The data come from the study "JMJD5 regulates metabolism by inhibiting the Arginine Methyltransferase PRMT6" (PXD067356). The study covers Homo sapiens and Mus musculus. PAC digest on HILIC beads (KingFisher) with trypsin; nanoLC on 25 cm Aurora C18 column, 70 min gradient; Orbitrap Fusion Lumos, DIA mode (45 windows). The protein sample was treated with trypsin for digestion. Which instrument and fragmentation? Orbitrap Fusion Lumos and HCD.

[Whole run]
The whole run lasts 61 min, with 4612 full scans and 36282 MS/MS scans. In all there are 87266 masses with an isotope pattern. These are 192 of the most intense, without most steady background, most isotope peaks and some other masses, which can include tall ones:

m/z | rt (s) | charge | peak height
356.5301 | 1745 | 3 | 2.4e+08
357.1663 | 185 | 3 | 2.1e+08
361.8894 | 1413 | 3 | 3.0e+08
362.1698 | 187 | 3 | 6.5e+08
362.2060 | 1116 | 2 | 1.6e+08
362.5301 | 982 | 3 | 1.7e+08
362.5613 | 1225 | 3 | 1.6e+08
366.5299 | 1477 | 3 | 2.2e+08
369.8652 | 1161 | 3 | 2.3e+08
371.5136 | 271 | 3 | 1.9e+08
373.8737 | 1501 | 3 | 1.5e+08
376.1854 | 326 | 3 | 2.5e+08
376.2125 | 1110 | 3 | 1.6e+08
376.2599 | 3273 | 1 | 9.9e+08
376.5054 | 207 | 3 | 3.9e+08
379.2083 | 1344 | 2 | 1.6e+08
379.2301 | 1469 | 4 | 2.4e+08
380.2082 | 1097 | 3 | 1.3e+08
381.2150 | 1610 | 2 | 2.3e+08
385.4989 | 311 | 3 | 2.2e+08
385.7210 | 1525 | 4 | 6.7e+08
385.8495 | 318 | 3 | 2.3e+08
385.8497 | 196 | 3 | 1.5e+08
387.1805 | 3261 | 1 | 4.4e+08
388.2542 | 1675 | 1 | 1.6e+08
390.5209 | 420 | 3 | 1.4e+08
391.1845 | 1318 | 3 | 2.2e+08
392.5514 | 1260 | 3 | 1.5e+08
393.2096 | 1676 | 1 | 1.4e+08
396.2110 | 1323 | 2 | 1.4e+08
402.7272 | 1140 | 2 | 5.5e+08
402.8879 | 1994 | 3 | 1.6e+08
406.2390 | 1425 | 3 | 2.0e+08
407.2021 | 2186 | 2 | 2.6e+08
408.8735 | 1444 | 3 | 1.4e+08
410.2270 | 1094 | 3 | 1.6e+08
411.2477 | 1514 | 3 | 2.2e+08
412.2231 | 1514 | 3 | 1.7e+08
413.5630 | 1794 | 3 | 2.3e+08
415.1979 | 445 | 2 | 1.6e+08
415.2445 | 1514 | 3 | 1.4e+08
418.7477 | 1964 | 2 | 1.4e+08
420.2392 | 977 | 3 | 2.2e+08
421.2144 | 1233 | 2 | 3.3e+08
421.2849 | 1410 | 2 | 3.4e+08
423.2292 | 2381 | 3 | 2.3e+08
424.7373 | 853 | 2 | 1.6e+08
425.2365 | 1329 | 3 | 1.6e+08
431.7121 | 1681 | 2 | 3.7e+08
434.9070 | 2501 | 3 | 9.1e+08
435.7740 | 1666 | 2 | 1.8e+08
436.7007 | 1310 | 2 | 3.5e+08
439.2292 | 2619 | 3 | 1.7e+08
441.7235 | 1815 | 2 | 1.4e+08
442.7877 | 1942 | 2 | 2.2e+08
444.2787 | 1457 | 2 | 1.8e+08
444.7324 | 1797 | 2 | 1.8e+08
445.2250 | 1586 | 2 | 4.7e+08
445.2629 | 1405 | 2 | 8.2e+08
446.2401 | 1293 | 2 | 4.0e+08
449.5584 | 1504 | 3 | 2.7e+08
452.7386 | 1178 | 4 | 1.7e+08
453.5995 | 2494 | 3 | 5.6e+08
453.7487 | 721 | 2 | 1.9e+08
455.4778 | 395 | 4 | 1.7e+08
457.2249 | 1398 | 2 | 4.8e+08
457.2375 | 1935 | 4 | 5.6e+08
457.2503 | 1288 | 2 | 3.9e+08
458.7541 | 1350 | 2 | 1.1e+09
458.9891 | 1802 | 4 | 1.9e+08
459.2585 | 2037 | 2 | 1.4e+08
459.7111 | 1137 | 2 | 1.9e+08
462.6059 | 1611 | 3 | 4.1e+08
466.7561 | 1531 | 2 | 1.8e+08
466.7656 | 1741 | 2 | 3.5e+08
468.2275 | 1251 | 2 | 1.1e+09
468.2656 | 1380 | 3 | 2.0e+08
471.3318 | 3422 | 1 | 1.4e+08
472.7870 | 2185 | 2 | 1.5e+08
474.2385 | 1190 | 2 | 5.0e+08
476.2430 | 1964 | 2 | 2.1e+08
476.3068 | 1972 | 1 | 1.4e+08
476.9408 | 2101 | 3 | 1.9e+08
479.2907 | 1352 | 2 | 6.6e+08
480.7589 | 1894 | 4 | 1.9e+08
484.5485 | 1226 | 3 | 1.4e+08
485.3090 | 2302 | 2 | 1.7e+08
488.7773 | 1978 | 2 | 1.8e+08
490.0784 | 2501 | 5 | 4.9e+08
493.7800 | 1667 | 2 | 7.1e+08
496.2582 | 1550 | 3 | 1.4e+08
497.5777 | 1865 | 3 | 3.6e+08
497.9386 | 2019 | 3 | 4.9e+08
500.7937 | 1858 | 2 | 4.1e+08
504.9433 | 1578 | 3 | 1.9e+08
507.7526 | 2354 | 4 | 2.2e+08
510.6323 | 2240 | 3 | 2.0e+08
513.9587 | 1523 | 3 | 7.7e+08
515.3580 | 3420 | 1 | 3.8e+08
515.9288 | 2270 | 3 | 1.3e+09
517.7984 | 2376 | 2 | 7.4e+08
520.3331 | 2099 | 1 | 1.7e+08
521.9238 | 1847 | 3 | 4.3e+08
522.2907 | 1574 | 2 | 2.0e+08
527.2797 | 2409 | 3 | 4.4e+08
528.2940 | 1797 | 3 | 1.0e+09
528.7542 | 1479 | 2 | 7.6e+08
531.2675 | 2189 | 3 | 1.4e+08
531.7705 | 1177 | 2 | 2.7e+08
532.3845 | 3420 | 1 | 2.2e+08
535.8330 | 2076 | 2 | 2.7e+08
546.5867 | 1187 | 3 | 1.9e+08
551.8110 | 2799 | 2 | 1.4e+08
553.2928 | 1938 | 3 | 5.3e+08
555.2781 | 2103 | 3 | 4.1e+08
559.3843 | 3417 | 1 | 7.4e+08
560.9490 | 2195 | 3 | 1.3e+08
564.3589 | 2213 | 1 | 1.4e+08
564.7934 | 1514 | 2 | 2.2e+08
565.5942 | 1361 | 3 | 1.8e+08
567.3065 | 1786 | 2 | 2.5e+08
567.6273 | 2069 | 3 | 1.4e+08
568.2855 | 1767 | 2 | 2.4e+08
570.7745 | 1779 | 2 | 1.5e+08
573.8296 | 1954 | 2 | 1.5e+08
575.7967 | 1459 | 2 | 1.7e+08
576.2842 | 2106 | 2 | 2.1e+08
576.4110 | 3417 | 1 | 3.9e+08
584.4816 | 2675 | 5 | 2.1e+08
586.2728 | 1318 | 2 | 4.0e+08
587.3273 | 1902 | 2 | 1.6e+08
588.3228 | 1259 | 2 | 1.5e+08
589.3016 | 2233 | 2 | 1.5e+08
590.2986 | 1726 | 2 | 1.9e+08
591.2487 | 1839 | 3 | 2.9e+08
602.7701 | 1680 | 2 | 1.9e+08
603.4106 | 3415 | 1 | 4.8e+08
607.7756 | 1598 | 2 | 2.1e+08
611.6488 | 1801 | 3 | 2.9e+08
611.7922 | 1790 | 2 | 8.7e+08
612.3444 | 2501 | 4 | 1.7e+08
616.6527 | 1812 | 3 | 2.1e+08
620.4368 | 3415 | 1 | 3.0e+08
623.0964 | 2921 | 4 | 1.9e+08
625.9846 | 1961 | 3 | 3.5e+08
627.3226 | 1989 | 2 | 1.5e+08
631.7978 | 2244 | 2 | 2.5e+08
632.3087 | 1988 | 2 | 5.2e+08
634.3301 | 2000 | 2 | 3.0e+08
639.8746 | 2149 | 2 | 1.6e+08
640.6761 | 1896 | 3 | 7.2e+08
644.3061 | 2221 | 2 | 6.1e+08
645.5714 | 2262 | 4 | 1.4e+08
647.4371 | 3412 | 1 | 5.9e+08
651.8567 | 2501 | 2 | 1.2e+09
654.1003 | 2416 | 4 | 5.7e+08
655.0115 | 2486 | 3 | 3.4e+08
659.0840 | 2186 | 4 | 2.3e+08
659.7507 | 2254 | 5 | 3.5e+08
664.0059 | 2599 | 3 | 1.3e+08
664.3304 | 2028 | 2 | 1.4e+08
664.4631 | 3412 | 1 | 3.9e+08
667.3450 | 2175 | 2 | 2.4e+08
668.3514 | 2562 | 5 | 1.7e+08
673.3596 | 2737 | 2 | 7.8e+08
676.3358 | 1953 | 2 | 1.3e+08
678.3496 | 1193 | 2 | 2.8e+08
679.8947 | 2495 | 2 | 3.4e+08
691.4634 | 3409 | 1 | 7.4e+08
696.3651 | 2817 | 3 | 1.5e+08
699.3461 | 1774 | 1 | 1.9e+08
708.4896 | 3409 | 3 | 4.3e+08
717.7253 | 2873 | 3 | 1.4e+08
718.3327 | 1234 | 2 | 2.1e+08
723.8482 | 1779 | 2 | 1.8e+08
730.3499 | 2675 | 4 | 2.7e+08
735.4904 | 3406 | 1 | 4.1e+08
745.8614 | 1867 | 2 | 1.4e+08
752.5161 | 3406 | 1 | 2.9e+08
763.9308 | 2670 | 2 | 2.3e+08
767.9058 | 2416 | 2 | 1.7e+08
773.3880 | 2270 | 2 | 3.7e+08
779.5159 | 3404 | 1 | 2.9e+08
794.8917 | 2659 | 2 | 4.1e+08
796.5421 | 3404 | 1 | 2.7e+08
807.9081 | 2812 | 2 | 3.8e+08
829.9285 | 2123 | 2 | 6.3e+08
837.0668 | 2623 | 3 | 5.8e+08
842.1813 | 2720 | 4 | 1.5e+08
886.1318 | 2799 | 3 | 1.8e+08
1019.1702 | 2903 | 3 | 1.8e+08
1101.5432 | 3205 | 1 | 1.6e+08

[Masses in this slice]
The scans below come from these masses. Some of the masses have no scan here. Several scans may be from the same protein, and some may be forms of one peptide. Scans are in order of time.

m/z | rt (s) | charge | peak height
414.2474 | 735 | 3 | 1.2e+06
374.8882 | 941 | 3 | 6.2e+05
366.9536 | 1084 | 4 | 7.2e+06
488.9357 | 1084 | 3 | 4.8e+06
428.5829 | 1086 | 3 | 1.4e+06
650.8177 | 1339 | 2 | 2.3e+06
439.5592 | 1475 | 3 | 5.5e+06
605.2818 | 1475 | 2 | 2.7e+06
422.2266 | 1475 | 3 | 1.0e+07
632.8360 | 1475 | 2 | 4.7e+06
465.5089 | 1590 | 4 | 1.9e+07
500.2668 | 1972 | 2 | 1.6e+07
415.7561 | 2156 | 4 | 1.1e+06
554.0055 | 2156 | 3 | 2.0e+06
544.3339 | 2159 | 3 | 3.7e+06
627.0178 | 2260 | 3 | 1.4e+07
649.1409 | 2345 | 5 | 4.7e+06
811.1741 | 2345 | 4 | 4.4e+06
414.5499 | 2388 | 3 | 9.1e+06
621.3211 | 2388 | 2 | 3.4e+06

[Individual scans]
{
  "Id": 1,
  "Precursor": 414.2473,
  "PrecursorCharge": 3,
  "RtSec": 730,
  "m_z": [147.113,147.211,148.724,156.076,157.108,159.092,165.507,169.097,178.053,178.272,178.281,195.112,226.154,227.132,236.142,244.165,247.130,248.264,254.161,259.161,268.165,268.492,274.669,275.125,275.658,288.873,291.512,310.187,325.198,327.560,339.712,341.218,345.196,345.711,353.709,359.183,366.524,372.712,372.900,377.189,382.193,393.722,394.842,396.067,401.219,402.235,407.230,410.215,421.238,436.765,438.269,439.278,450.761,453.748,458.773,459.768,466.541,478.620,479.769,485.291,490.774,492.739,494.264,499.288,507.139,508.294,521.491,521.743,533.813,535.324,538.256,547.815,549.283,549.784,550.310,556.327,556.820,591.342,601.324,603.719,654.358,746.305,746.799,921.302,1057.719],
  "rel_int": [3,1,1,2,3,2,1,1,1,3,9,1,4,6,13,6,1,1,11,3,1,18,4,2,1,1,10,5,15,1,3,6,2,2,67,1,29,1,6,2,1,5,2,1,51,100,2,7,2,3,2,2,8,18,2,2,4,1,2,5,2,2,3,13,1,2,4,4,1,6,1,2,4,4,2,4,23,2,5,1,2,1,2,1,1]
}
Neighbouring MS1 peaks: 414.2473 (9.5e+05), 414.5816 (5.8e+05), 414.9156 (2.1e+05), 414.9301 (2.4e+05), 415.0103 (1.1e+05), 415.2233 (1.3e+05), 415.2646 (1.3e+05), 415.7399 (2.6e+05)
Annotation: 147.113 (y1); 244.165 (y2); 341.218 (y3); 438.269 (y4); 535.324 (y5); 268.165 (y5(2+)); 458.773 (y8(2+)); 254.161 (b2); 325.198 (b3); 550.310 (b5); 275.658 (b5(2+)); 353.709 (b6(2+)); 402.235 (b7(2+)); 450.761 (b8(2+)); 499.288 (b9(2+)); 547.815 (b10(2+)); 226.154 (y2-18); 345.196 (b6-17(2+)); 393.722 (b7-17(2+)); 490.774 (b9-17(2+)); 169.097 (internal-PA); 195.112 (internal-PP)
Plausible peptides:
1. RPAPQRPPPPK, confident, 99%
Source protein: Protein Shroom2 (SHROOM2, Q13796)

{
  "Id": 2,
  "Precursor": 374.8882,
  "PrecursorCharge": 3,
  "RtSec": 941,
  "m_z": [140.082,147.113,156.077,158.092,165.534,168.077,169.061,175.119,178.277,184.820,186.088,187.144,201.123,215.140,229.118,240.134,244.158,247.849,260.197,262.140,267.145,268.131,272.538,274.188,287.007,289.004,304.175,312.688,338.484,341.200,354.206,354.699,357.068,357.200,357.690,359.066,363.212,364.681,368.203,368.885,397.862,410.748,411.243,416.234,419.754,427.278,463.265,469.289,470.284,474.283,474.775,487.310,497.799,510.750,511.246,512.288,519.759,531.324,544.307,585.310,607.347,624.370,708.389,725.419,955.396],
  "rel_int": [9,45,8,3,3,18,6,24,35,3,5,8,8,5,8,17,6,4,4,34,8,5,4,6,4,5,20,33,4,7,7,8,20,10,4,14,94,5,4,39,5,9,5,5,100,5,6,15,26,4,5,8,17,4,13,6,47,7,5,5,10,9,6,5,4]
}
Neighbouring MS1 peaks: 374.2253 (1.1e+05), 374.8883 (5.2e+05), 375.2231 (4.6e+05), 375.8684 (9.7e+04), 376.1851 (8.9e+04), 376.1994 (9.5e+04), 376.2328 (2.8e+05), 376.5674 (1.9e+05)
Annotation: 175.119 (y1); 274.188 (y2); 487.310 (y4); 244.158 (y4(2+)); 624.370 (y5); 312.688 (y5(2+)); 725.419 (y6); 363.212 (y6(2+)); 419.754 (y7(2+)); 469.289 (y8(2+)); 497.799 (y9(2+)); 186.088 (b2); 474.775 (b9(2+)); 470.284 (y4-17); 607.347 (y5-17); 304.175 (y5-17(2+)); 708.389 (y6-17); 354.206 (y6-18(2+)); 354.699 (y6-17(2+)); 410.748 (y7-18(2+)); 411.243 (y7-17(2+)); 168.077 (b2-18); 169.061 (b2-17); 267.145 (b3-18); 268.131 (b3-17); 416.234 (b8-18(2+)); 158.092 (a2); 368.885 (precursor-18(3+)); 187.144 (internal-LT-28); 215.140 (internal-LT)
Plausible peptides:
1. QGVLTHGRVR, confident, 99%
Source protein: Small ribosomal subunit protein eS6 (RPS6, P62753)

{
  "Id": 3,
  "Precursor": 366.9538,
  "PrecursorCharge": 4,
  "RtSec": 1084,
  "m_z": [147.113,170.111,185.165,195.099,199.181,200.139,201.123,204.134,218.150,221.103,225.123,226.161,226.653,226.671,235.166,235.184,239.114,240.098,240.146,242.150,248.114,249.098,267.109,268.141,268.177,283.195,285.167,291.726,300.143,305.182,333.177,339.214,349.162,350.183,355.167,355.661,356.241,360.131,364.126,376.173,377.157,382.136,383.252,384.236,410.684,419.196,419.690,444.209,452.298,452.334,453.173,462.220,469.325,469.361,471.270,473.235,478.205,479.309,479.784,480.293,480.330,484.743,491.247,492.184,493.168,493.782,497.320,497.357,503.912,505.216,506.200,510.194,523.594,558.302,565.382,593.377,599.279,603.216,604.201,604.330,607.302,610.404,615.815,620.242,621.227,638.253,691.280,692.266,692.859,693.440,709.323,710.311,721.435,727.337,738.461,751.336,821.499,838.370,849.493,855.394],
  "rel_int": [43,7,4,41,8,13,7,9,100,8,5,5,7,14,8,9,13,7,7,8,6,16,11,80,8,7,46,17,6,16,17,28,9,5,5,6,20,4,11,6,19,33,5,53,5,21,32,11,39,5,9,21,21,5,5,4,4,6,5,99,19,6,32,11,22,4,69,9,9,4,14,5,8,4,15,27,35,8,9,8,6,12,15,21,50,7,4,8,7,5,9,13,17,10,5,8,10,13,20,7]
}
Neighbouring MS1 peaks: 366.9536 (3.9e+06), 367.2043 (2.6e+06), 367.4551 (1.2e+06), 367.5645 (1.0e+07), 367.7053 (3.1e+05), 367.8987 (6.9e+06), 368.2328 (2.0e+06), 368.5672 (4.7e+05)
Annotation: 147.113 (y1); 218.150 (y2); 333.177 (y3); 462.220 (y4); 599.279 (y5); 300.143 (y5(2+)); 727.337 (y6); 855.394 (y7); 484.743 (y8(2+)); 285.167 (b2); 384.236 (b3); 497.320 (b4); 610.404 (b5); 738.461 (b6); 200.139 (y2-18); 201.123 (y2-17); 444.209 (y4-18); 709.323 (y6-18); 710.311 (y6-17); 355.167 (y6-18(2+)); 355.661 (y6-17(2+)); 838.370 (y7-17); 419.196 (y7-18(2+)); 419.690 (y7-17(2+)); 268.141 (b2-17); 479.309 (b4-18); 480.293 (b4-17); 593.377 (b5-17); 721.435 (b6-17); 849.493 (b7-17); 493.782 (b8-17(2+)); 558.302 (b9-17(2+)); 615.815 (b10-17(2+)); 356.241 (a3); 469.325 (a4); 239.114 (internal-HE-28); 242.150 (internal-IQ); 249.098 (internal-HE-18); 267.109 (internal-HE); 364.126 (internal-HED-18); 382.136 (internal-HED); 453.173 (internal-HEDA); 510.194 (internal-QHED)
Plausible peptides:
1. QRVLIQQHEDAK, confident, 99%
Source protein: Protein Shroom2 (SHROOM2, Q13796)

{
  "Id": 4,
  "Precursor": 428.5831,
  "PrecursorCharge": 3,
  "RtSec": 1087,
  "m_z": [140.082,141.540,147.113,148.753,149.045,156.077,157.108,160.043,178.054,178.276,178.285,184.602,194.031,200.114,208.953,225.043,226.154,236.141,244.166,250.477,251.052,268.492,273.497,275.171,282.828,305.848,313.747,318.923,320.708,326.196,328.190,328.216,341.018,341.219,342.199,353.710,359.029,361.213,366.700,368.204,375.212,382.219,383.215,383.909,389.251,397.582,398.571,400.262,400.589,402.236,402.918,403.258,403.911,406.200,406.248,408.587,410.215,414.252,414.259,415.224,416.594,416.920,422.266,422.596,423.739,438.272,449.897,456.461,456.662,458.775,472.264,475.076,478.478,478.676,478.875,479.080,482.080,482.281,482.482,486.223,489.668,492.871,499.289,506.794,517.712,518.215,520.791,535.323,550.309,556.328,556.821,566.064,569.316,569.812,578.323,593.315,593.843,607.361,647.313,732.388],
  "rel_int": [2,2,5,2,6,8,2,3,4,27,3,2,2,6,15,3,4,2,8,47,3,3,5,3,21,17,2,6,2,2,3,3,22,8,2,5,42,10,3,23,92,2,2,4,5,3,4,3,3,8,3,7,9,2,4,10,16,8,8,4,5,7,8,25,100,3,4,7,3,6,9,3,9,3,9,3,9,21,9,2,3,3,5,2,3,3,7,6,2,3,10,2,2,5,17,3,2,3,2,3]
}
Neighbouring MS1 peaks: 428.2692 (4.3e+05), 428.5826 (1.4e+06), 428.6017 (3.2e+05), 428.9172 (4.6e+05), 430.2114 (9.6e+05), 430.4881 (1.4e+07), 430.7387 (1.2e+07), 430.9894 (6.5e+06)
Compared with scan 1, this peptide measures about 43.01 Da heavier. The peaks in common include scan 1's y1, y2, y3, y4, y5 and y8(2+). Shifted by that mass, divided by the ion's charge: that scan's b3 to 368.204, b5 to 593.315, b6(2+) to 375.212, b7(2+) to 423.739, b8(2+) to 472.264.
Annotation: 147.113 (y1); 244.166 (y2); 341.219 (y3); 438.272 (y4); 535.323 (y5); 458.775 (y8(2+)); 200.114 (b1); 368.204 (b3); 593.315 (b5); 375.212 (b6(2+)); 423.739 (b7(2+)); 472.264 (b8(2+)); 520.791 (b9(2+)); 569.316 (b10(2+)); 226.154 (y2-18); 140.082 (b2-18(2+)); 732.388 (b6-17); 366.700 (b6-17(2+)); 415.224 (b7-17(2+)); 382.219 (internal-PQR); 550.309 (internal-PAPQR)
Plausible peptides:
1. (+43.01)-RPAPQRPPPPK, tentative, 55%
Source protein: Protein Shroom2 (SHROOM2, Q13796), if the peptide is right

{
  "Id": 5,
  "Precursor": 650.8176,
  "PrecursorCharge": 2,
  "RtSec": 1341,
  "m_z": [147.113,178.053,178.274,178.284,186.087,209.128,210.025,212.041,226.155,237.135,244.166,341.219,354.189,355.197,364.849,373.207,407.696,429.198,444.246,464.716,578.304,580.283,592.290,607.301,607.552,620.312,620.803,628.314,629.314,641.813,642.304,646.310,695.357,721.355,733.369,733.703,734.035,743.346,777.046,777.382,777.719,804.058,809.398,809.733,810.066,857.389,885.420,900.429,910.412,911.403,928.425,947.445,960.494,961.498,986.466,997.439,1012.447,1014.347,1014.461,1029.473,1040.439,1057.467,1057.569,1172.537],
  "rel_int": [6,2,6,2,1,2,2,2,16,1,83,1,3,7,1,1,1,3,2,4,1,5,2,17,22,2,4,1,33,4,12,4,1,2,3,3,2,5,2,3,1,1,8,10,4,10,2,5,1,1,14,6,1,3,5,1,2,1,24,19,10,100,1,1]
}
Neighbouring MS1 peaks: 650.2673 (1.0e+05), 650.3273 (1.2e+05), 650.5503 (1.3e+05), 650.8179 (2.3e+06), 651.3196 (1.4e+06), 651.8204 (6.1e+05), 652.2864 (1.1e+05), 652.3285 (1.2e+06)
Annotation: 147.113 (y1); 244.166 (y2); 373.207 (y3); 444.246 (y4); 721.355 (y6); 947.445 (y8); 354.189 (b3); 580.283 (b5); 743.346 (b6); 857.389 (b7); 429.198 (b7(2+)); 928.425 (b8); 464.716 (b8(2+)); 1057.467 (b9); 226.155 (y2-18); 355.197 (y3-18); 592.290 (y10-17(2+)); 910.412 (b8-18); 911.403 (b8-17); 1040.439 (b9-17); 900.429 (a8); 1029.473 (a9); 641.813 (precursor-18(2+)); 642.304 (precursor-17(2+)); 186.087 (internal-NA)
Plausible peptides:
1. (+43.01)-GPRPEYNAEPK, leaning, 80%
Source protein: Protein Shroom2 (SHROOM2, Q13796), if the peptide is right

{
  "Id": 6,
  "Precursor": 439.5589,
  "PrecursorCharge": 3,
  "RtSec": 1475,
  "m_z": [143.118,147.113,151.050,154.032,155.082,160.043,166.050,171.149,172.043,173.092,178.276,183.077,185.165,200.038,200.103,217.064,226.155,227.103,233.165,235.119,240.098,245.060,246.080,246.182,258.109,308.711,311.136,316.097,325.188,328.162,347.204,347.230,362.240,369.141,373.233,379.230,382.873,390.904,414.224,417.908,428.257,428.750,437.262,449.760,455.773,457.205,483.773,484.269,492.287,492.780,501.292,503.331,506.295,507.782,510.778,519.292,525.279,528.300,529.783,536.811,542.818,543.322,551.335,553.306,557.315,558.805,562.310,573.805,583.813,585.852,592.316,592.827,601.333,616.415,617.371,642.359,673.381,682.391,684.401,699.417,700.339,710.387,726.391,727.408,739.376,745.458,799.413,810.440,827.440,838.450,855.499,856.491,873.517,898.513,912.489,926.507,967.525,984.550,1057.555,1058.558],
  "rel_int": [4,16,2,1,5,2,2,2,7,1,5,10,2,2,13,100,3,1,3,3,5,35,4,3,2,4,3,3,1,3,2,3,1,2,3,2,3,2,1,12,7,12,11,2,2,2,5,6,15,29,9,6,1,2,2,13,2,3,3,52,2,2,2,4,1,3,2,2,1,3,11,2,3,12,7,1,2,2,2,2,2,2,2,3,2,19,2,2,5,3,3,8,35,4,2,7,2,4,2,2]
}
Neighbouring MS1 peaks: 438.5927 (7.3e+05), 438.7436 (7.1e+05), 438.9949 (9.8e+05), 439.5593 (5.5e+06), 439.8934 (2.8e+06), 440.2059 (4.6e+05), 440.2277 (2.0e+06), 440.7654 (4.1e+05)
Annotation: nothing assigned
Plausible peptides: not identified

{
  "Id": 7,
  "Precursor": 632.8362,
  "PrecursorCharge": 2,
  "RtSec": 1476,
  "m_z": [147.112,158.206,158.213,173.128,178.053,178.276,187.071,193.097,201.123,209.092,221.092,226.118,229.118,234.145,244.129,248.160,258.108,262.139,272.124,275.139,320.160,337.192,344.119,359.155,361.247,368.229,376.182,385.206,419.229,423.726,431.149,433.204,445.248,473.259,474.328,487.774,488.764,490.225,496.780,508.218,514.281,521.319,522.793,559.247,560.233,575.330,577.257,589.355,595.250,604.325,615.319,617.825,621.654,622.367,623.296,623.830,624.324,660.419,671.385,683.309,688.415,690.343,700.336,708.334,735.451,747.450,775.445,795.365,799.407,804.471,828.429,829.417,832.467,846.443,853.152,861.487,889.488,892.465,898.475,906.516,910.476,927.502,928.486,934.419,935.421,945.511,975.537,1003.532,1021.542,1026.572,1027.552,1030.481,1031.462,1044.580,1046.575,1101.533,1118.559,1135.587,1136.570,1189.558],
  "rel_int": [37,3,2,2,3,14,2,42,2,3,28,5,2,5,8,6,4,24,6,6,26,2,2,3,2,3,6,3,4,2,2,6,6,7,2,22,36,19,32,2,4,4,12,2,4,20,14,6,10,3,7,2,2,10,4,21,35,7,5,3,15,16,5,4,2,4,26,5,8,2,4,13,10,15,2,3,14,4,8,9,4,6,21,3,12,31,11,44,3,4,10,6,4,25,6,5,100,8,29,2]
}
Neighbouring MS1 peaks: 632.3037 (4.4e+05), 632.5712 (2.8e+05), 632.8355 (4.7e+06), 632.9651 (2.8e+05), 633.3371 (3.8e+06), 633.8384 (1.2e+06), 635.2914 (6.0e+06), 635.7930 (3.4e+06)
Annotation: 147.112 (y1); 262.139 (y2); 376.182 (y3); 433.204 (y4); 490.225 (y5); 577.257 (y6); 690.343 (y7); 846.443 (y8); 423.726 (y8(2+)); 945.511 (y9); 473.259 (y9(2+)); 1044.580 (y10); 522.793 (y10(2+)); 604.325 (y11(2+)); 221.092 (b2); 320.160 (b3); 419.229 (b4); 575.330 (b5); 688.415 (b6); 775.445 (b7); 832.467 (b8); 889.488 (b9); 445.248 (b9(2+)); 1003.532 (b10); 1118.559 (b11); 244.129 (y2-18); 359.155 (y3-17); 559.247 (y6-18); 560.233 (y6-17); 828.429 (y8-18); 829.417 (y8-17); 927.502 (y9-18); 928.486 (y9-17); 1026.572 (y10-18); 1027.552 (y10-17); 514.281 (y10-17(2+)); 671.385 (b6-17); 1101.533 (b11-17); 193.097 (a2); 660.419 (a6); 747.450 (a7); 804.471 (a8); 975.537 (a10); 623.830 (precursor-18(2+)); 624.324 (precursor-17(2+)); 173.128 (internal-IS-28); 201.123 (internal-IS); 344.119 (internal-GGND)
Plausible peptides:
1. GYVVRISGGNDK, confident, 99%
Source protein: Small ribosomal subunit protein eS6 (RPS6, P62753)
Likely interfering peptide: STNRIVEDDASISSC(+57.02)NK, 3+, precursor 632.63. Ions: 508.218 (y4); 595.250 (y5); 708.334 (y6); 795.365 (y7); 1030.481 (b9)

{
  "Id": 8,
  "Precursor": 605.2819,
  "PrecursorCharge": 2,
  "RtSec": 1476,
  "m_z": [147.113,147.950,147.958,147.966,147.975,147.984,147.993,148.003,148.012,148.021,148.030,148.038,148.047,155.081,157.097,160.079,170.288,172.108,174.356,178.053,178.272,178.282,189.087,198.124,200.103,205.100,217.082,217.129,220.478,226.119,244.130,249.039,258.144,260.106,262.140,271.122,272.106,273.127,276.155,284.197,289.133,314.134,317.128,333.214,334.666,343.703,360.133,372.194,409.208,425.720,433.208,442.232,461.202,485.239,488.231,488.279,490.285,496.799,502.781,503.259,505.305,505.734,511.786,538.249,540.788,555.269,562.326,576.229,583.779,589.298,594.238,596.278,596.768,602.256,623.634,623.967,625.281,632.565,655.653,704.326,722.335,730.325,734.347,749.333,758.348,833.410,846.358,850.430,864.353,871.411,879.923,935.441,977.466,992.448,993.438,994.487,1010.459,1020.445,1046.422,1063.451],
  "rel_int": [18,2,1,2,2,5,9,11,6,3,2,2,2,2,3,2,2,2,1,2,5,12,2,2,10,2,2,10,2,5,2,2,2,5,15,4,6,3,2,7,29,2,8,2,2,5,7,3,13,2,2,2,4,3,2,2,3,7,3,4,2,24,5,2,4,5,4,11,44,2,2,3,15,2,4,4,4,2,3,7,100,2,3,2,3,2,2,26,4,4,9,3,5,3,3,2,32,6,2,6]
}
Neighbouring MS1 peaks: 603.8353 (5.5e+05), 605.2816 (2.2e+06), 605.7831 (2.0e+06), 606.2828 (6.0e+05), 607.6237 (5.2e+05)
Annotation: 147.113 (y1); 262.140 (y2); 409.208 (y3); 538.249 (y4); 625.281 (y5); 722.335 (y6); 850.430 (y7); 425.720 (y7(2+)); 1010.459 (y8); 505.734 (y8(2+)); 555.269 (y9(2+)); 200.103 (b2); 360.133 (b3); 488.231 (b4); 1063.451 (b9); 244.130 (y2-18); 704.326 (y6-18); 833.410 (y7-17); 992.448 (y8-18); 993.438 (y8-17); 1046.422 (b9-17); 172.108 (a2); 596.278 (precursor-18(2+)); 596.768 (precursor-17(2+)); 189.087 (internal-SE-28); 217.082 (internal-SE); 260.106 (internal-VC(+57.02)); 289.133 (internal-C(+57.02)K); 314.134 (internal-PSE); 442.232 (internal-KPSE); 461.202 (internal-PSEF); 576.229 (internal-PSEFD)
Plausible peptides:
1. (+43.01)-GVC(+57.02)KPSEFDK, fairly confident, 85%
Source protein: Protein Shroom2 (SHROOM2, Q13796)

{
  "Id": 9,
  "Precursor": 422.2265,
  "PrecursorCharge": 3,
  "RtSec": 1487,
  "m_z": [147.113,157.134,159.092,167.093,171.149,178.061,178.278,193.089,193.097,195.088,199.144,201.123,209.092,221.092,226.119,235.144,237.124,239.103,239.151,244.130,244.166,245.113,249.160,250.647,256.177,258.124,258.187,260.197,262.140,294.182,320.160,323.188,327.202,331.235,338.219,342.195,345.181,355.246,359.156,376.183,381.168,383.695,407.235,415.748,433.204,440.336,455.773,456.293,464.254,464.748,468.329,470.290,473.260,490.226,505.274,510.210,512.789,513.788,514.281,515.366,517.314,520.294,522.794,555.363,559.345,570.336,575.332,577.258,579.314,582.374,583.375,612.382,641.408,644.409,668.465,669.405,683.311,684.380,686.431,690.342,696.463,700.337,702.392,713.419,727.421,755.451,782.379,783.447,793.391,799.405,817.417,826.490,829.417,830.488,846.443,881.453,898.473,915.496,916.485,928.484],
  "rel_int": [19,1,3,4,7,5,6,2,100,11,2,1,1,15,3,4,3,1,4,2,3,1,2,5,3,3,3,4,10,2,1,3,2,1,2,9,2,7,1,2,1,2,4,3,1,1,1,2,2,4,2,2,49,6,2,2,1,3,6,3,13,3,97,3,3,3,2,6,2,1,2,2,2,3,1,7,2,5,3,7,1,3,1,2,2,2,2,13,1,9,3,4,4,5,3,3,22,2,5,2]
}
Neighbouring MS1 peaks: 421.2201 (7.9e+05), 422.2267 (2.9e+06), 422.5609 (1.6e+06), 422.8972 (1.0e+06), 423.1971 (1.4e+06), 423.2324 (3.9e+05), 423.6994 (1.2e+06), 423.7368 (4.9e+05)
Same neutral mass as scan 7, at another charge and at about the same time. The peaks in common include scan 7's y3, y4, y5, y6, y7, y8, y9(2+) and y10(2+).
Annotation: 147.113 (y1); 262.140 (y2); 376.183 (y3); 433.204 (y4); 490.226 (y5); 577.258 (y6); 690.342 (y7); 846.443 (y8); 473.260 (y9(2+)); 522.794 (y10(2+)); 221.092 (b2); 320.160 (b3); 575.332 (b5); 244.130 (y2-18); 245.113 (y2-17); 359.156 (y3-17); 829.417 (y8-17); 928.484 (y9-17); 464.254 (y9-18(2+)); 464.748 (y9-17(2+)); 513.788 (y10-18(2+)); 514.281 (y10-17(2+)); 193.097 (a2); 171.149 (internal-VV-28); 199.144 (internal-VV); 201.123 (internal-IS); 256.177 (internal-VR); 355.246 (internal-VVR); 456.293 (internal-VRIS); 468.329 (internal-VVRI)
Plausible peptides:
1. GYVVRISGGNDK, confident, 99%
Source protein: Small ribosomal subunit protein eS6 (RPS6, P62753)

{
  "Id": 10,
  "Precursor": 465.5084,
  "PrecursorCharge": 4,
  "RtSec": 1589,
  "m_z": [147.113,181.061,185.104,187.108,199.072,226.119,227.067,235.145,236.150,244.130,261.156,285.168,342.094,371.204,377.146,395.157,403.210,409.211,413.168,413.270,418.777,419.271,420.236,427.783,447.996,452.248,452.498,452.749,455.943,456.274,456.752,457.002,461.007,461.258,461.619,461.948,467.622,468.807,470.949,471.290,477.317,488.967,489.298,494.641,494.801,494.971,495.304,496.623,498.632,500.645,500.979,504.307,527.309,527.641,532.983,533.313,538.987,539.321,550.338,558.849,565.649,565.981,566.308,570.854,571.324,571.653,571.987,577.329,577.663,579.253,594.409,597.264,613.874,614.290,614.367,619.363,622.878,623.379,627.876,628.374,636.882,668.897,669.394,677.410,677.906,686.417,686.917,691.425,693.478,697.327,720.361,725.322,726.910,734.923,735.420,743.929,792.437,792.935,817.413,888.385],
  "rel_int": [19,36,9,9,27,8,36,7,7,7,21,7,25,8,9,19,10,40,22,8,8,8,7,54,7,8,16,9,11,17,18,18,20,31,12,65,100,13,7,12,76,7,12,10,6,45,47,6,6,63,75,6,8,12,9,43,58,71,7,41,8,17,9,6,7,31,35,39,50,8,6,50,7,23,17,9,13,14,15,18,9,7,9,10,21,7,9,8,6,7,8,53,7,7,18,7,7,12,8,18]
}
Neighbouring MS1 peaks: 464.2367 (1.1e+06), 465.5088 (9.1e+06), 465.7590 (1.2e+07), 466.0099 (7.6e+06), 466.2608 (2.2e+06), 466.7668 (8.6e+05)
Annotation: 147.113 (y1); 261.156 (y2); 471.290 (y4); 236.150 (y4(2+)); 427.783 (y7(2+)); 477.317 (y8(2+)); 558.849 (y9(2+)); 622.878 (y10(2+)); 467.622 (y11(3+)); 500.645 (y12(3+)); 538.987 (y13(3+)); 577.329 (y14(3+)); 244.130 (y2-17); 419.271 (y7-17(2+)); 468.807 (y8-17(2+)); 550.338 (y9-17(2+)); 614.367 (y10-17(2+)); 227.067 (b2-18); 342.094 (b3-18); 597.264 (b5-18); 725.322 (b6-18); 888.385 (b7-18); 461.007 (precursor-18(4+)); 461.258 (precursor-17(4+)); 371.204 (internal-DVR); 500.979 (y12(3+) isotope); 539.321 (y13(3+) isotope); 577.663 (y14(3+) isotope); 623.379 (y10(2+) isotope)
Plausible peptides:
1. EDDVRQYVVRKPLNK, confident, 99%
Source protein: Small ribosomal subunit protein eS6 (RPS6, P62753)

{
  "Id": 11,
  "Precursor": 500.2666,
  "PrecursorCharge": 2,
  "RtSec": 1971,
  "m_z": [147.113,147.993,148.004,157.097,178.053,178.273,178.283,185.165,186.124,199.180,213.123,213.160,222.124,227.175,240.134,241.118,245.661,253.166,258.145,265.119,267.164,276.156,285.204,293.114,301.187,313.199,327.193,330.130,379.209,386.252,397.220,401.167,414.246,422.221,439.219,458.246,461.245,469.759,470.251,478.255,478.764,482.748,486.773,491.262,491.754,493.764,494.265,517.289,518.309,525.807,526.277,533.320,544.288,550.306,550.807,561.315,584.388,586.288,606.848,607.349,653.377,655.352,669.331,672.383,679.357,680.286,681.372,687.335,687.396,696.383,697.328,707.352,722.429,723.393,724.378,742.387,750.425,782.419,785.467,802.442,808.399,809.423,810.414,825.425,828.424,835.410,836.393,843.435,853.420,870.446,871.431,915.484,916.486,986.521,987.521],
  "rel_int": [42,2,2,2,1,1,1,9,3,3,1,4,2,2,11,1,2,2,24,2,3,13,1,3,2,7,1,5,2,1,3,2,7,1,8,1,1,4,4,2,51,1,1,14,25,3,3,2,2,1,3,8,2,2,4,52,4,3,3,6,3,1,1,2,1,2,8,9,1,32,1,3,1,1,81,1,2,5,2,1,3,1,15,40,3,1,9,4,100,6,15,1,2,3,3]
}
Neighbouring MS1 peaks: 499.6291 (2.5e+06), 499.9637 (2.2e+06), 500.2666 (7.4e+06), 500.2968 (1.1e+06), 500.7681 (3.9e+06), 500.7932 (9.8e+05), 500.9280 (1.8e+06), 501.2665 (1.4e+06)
Annotation: 147.113 (y1); 276.156 (y2); 439.219 (y3); 586.288 (y4); 687.335 (y5); 843.435 (y6); 422.221 (y6(2+)); 157.097 (b1); 313.199 (b2); 414.246 (b3); 561.315 (b4); 724.378 (b5); 853.420 (b6); 258.145 (y2-18); 669.331 (y5-18); 825.425 (y6-18); 397.220 (b3-17); 544.288 (b4-17); 707.352 (b5-17); 835.410 (b6-18); 836.393 (b6-17); 285.204 (a2); 386.252 (a3); 533.320 (a4); 696.383 (a5); 491.262 (precursor-18(2+)); 491.754 (precursor-17(2+)); 265.119 (internal-YE-28); 293.114 (internal-YE)
Plausible peptides:
1. (+43.01)-LRTFYEK, fairly confident, 90%
Source protein: Small ribosomal subunit protein eS6 (RPS6, P62753)

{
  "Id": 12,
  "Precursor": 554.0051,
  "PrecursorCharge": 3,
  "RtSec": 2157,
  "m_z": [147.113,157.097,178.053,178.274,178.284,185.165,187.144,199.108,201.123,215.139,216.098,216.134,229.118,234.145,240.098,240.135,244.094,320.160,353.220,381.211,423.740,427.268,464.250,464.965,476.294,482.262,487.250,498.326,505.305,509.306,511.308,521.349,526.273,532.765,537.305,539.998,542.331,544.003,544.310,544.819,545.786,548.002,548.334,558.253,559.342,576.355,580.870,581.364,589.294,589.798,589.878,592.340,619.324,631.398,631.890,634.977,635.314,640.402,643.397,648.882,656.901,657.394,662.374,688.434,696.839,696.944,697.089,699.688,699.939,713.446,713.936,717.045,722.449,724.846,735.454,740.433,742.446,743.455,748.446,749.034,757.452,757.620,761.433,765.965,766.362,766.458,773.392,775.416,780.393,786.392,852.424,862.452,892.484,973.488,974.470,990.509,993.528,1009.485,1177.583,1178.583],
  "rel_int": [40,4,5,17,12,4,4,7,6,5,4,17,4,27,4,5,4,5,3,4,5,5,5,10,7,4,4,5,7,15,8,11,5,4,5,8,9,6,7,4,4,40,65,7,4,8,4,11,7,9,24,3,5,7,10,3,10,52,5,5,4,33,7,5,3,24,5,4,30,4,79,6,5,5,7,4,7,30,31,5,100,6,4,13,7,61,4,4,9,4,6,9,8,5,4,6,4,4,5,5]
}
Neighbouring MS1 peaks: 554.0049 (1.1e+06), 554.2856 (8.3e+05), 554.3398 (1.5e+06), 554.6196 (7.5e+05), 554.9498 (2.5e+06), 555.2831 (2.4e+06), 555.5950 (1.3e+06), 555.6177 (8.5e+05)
Annotation: 147.113 (y1); 234.145 (y2); 521.349 (y9(2+)); 589.878 (y10(2+)); 640.402 (y11(2+)); 696.944 (y12(2+)); 464.965 (y12(3+)); 381.211 (b4); 482.262 (b5); 619.324 (b6); 544.310 (b10(2+)); 657.394 (b12(2+)); 713.936 (b13(2+)); 757.452 (b14(2+)); 216.134 (y2-18); 580.870 (y10-18(2+)); 581.364 (y10-17(2+)); 631.398 (y11-18(2+)); 631.890 (y11-17(2+)); 688.434 (y12-17(2+)); 464.250 (b5-18); 592.340 (b11-17(2+)); 648.882 (b12-17(2+)); 748.446 (b14-18(2+)); 240.135 (a3); 353.220 (a4); 548.002 (precursor-18(3+)); 548.334 (precursor-17(3+)); 157.097 (internal-GV); 187.144 (internal-LT-28); 201.123 (internal-LS); 215.139 (internal-LT)
Plausible peptides:
1. (-17.03)-QGVLTHGRVRLLLSK, confident, 99%
Source protein: Small ribosomal subunit protein eS6 (RPS6, P62753)

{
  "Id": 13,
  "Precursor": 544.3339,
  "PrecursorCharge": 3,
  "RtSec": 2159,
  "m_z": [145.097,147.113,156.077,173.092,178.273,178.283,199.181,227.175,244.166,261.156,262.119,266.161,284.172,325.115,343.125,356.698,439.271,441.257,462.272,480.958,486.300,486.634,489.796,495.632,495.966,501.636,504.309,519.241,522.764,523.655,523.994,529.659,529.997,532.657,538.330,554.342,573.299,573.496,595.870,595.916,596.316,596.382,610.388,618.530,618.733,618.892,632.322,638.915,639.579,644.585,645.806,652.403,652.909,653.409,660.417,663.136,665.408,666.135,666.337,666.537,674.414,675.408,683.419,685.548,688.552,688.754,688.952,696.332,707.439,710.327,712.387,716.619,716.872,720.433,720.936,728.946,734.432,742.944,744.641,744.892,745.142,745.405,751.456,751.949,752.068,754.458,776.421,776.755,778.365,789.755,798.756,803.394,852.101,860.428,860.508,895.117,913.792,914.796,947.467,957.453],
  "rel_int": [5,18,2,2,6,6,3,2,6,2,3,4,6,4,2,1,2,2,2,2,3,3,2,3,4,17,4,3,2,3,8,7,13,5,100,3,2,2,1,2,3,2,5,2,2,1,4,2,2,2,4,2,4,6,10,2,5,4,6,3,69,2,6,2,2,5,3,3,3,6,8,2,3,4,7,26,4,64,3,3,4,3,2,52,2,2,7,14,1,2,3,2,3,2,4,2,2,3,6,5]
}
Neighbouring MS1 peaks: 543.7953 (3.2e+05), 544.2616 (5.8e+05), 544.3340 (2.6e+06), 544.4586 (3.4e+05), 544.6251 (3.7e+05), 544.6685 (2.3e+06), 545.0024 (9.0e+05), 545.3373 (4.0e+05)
Annotation: 147.113 (y1); 284.172 (y2); 439.271 (y7(2+)); 489.796 (y8(2+)); 595.870 (y10(2+)); 441.257 (b3); 554.342 (b4); 653.409 (b5); 754.458 (b6); 504.309 (b8(2+)); 610.388 (b10(2+)); 674.414 (b11(2+)); 742.944 (b12(2+)); 266.161 (y2-18); 860.508 (y7-17); 728.946 (y12-18(2+)); 665.408 (b11-18(2+)); 734.432 (b12-17(2+)); 538.330 (precursor-18(3+))
Plausible peptides:
1. (+43.01)-IQRLVTPRVLQHK, leaning, 75%
Source protein: Small ribosomal subunit protein eS6 (RPS6, P62753), if the peptide is right

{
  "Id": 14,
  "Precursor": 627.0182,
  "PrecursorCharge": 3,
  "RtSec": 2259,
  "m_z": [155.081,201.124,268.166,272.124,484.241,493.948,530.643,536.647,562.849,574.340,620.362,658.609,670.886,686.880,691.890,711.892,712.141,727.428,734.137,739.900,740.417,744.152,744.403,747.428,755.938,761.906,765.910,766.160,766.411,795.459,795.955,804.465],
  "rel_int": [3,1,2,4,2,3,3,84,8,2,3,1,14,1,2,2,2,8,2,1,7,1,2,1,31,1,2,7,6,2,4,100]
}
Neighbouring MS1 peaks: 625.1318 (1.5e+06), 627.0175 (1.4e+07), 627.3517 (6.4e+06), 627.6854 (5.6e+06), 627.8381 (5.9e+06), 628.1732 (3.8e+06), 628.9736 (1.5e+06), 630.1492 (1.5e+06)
Annotation: 562.849 (y10(2+)); 620.362 (y11(2+)); 670.886 (y12(2+)); 727.428 (y13(2+)); 755.938 (y14(2+)); 804.465 (y15(2+)); 536.647 (y15(3+)); 574.340 (y16(3+)); 272.124 (b2); 747.428 (y14-17(2+)); 795.459 (y15-18(2+)); 795.955 (y15-17(2+)); 155.081 (internal-PG); 201.124 (internal-TV); 268.166 (internal-IPG); 484.241 (internal-PGLTD)
Plausible peptides:
1. (+43.01)-DIPGLTDTTVPRRLGPK, doubtful, 35%
Source protein: Small ribosomal subunit protein eS6 (RPS6, P62753), if the peptide is right

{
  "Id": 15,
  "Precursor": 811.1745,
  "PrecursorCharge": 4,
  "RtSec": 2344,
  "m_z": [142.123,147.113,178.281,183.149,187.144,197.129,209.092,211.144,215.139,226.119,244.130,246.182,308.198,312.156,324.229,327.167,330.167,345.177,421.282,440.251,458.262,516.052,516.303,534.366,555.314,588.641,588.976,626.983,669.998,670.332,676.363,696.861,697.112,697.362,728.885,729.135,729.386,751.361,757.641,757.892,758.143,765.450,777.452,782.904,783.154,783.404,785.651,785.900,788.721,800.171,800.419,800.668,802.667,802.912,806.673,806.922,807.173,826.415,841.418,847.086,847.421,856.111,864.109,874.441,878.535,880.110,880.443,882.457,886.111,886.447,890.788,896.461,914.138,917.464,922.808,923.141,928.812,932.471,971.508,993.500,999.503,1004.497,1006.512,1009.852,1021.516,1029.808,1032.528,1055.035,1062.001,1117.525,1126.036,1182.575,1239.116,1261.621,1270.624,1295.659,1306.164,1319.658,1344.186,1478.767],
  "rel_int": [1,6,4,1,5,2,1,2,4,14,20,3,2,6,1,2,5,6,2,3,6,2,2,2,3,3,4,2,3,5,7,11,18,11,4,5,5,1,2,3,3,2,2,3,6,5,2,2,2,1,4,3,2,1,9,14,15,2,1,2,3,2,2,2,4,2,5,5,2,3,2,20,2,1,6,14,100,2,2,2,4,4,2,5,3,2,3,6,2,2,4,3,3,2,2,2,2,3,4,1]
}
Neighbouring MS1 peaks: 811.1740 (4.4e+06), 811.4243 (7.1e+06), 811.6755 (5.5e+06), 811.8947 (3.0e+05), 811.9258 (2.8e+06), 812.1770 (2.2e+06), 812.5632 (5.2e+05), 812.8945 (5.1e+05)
Annotation: 147.113 (y1); 246.182 (y2); 676.363 (y6); 882.457 (y15(2+)); 588.641 (y15(3+)); 626.983 (y16(3+)); 1004.497 (y17(2+)); 669.998 (y17(3+)); 1062.001 (y18(2+)); 1126.036 (y19(2+)); 1182.575 (y20(2+)); 788.721 (y20(3+)); 1239.116 (y21(2+)); 826.415 (y21(3+)); 1295.659 (y22(2+)); 864.109 (y22(3+)); 1344.186 (y23(2+)); 896.461 (y23(3+)); 928.812 (y24(3+)); 971.508 (y25(3+)); 728.885 (y25(4+)); 1009.852 (y26(3+)); 757.641 (y26(4+)); 782.904 (y27(4+)); 215.139 (b2); 330.167 (b3); 458.262 (b4); 555.314 (b5); 765.450 (b7); 878.535 (b8); 1478.767 (b13); 783.404 (b14(2+)); 856.111 (b22(3+)); 999.503 (b26(3+)); 1032.528 (b27(3+)); 1117.525 (y19-17(2+)); 197.129 (b2-18); 312.156 (b3-18); 440.251 (b4-18); 187.144 (a2); 806.673 (precursor-18(4+)); 806.922 (precursor-17(4+)); 183.149 (internal-PL-28); 211.144 (internal-PL); 244.130 (internal-DK); 308.198 (internal-PPL); 324.229 (internal-PLL); 327.167 (internal-TDK-18); 345.177 (internal-TDK); 421.282 (internal-PPLL); 534.366 (internal-PPLLI); 588.976 (y15(3+) isotope); 670.332 (y17(3+) isotope); 729.135 (y25(4+) isotope); 729.386 (y25(4+) 2nd isotope); 757.892 (y26(4+) isotope); 758.143 (y26(4+) 2nd isotope); 783.154 (y27(4+) isotope); 807.173 (precursor-17(4+) isotope)
Plausible peptides:
1. LTDKPPLLIQDEDSTRIERVMDNNTTVK, confident, 99%
Source protein: Protein Shroom2 (SHROOM2, Q13796)

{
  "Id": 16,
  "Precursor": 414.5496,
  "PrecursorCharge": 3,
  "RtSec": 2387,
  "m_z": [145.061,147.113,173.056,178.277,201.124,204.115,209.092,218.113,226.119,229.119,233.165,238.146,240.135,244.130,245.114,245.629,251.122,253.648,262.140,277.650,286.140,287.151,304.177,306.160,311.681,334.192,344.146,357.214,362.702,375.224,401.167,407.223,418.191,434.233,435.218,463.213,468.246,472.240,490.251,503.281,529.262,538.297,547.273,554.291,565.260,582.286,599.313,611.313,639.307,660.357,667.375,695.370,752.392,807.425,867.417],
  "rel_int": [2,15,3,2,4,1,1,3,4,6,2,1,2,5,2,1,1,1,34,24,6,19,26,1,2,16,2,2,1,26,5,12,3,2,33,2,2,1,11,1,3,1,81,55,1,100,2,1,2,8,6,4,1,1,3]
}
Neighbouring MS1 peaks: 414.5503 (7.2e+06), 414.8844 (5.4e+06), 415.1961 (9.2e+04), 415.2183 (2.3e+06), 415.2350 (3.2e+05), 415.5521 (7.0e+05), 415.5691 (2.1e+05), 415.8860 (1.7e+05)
Annotation: 147.113 (y1); 262.140 (y2); 375.224 (y3); 490.251 (y4); 245.629 (y4(2+)); 547.273 (y5); 660.357 (y6); 807.425 (y7); 304.177 (b2); 435.218 (b3); 218.113 (b3(2+)); 582.286 (b4); 695.370 (b5); 752.392 (b6); 867.417 (b7); 244.130 (y2-18); 245.114 (y2-17); 357.214 (y3-18); 472.240 (y4-18); 529.262 (y5-18); 287.151 (b2-17); 418.191 (b3-17); 565.260 (b4-17); 407.223 (a3); 554.291 (a4); 667.375 (a5); 145.061 (internal-GD-28); 173.056 (internal-GD); 201.124 (internal-DL-28); 229.119 (internal-DL); 286.140 (internal-IGD); 344.146 (internal-DLD); 401.167 (internal-GDLD)
Plausible peptides:
1. FRMFIGDLDK, confident, 99%
Source protein: Protein Shroom2 (SHROOM2, Q13796)

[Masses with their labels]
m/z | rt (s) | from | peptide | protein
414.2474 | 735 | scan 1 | RPAPQRPPPPK | SHROOM2
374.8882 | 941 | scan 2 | QGVLTHGRVR | RPS6
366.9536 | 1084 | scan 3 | QRVLIQQHEDAK | SHROOM2
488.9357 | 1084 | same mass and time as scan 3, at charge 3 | QRVLIQQHEDAK | SHROOM2
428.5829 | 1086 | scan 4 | (+43.01)-RPAPQRPPPPK (uncertain) | SHROOM2, if the peptide is right
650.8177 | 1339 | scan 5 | (+43.01)-GPRPEYNAEPK (uncertain) | SHROOM2, if the peptide is right
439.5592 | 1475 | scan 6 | unassigned | -
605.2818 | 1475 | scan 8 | (+43.01)-GVC(+57.02)KPSEFDK | SHROOM2
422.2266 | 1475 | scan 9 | GYVVRISGGNDK | RPS6
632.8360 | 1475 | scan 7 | GYVVRISGGNDK | RPS6
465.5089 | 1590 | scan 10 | EDDVRQYVVRKPLNK | RPS6
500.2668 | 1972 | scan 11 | (+43.01)-LRTFYEK | RPS6
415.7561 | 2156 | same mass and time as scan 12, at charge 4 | (-17.03)-QGVLTHGRVRLLLSK | RPS6
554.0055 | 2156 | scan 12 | (-17.03)-QGVLTHGRVRLLLSK | RPS6
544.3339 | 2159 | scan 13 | (+43.01)-IQRLVTPRVLQHK (uncertain) | RPS6, if the peptide is right
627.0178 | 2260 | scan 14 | (+43.01)-DIPGLTDTTVPRRLGPK (only a guess) | RPS6, if the peptide is right
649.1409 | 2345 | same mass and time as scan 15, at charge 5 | LTDKPPLLIQDEDSTRIERVMDNNTTVK | SHROOM2
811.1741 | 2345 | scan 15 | LTDKPPLLIQDEDSTRIERVMDNNTTVK | SHROOM2
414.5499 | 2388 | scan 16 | FRMFIGDLDK | SHROOM2
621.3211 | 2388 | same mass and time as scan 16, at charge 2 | FRMFIGDLDK | SHROOM2

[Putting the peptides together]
- Scans 1, 3, 8, 15 and 16: 5 peptides of Protein Shroom2 (SHROOM2, Q13796). These scans cover residues 1059-1069, 1181-1208, 1478-1497 and 1535-1546 of its 1616 residues. Scans 4 and 5 may belong here too.
- Scans 2, 7, 9, 10, 11 and 12: 5 peptides of Small ribosomal subunit protein eS6 (RPS6, P62753). These scans cover residues 24-30, 47-58, 65-79 and 150-164 of its 249 residues. Scans 13 and 14 may belong here too.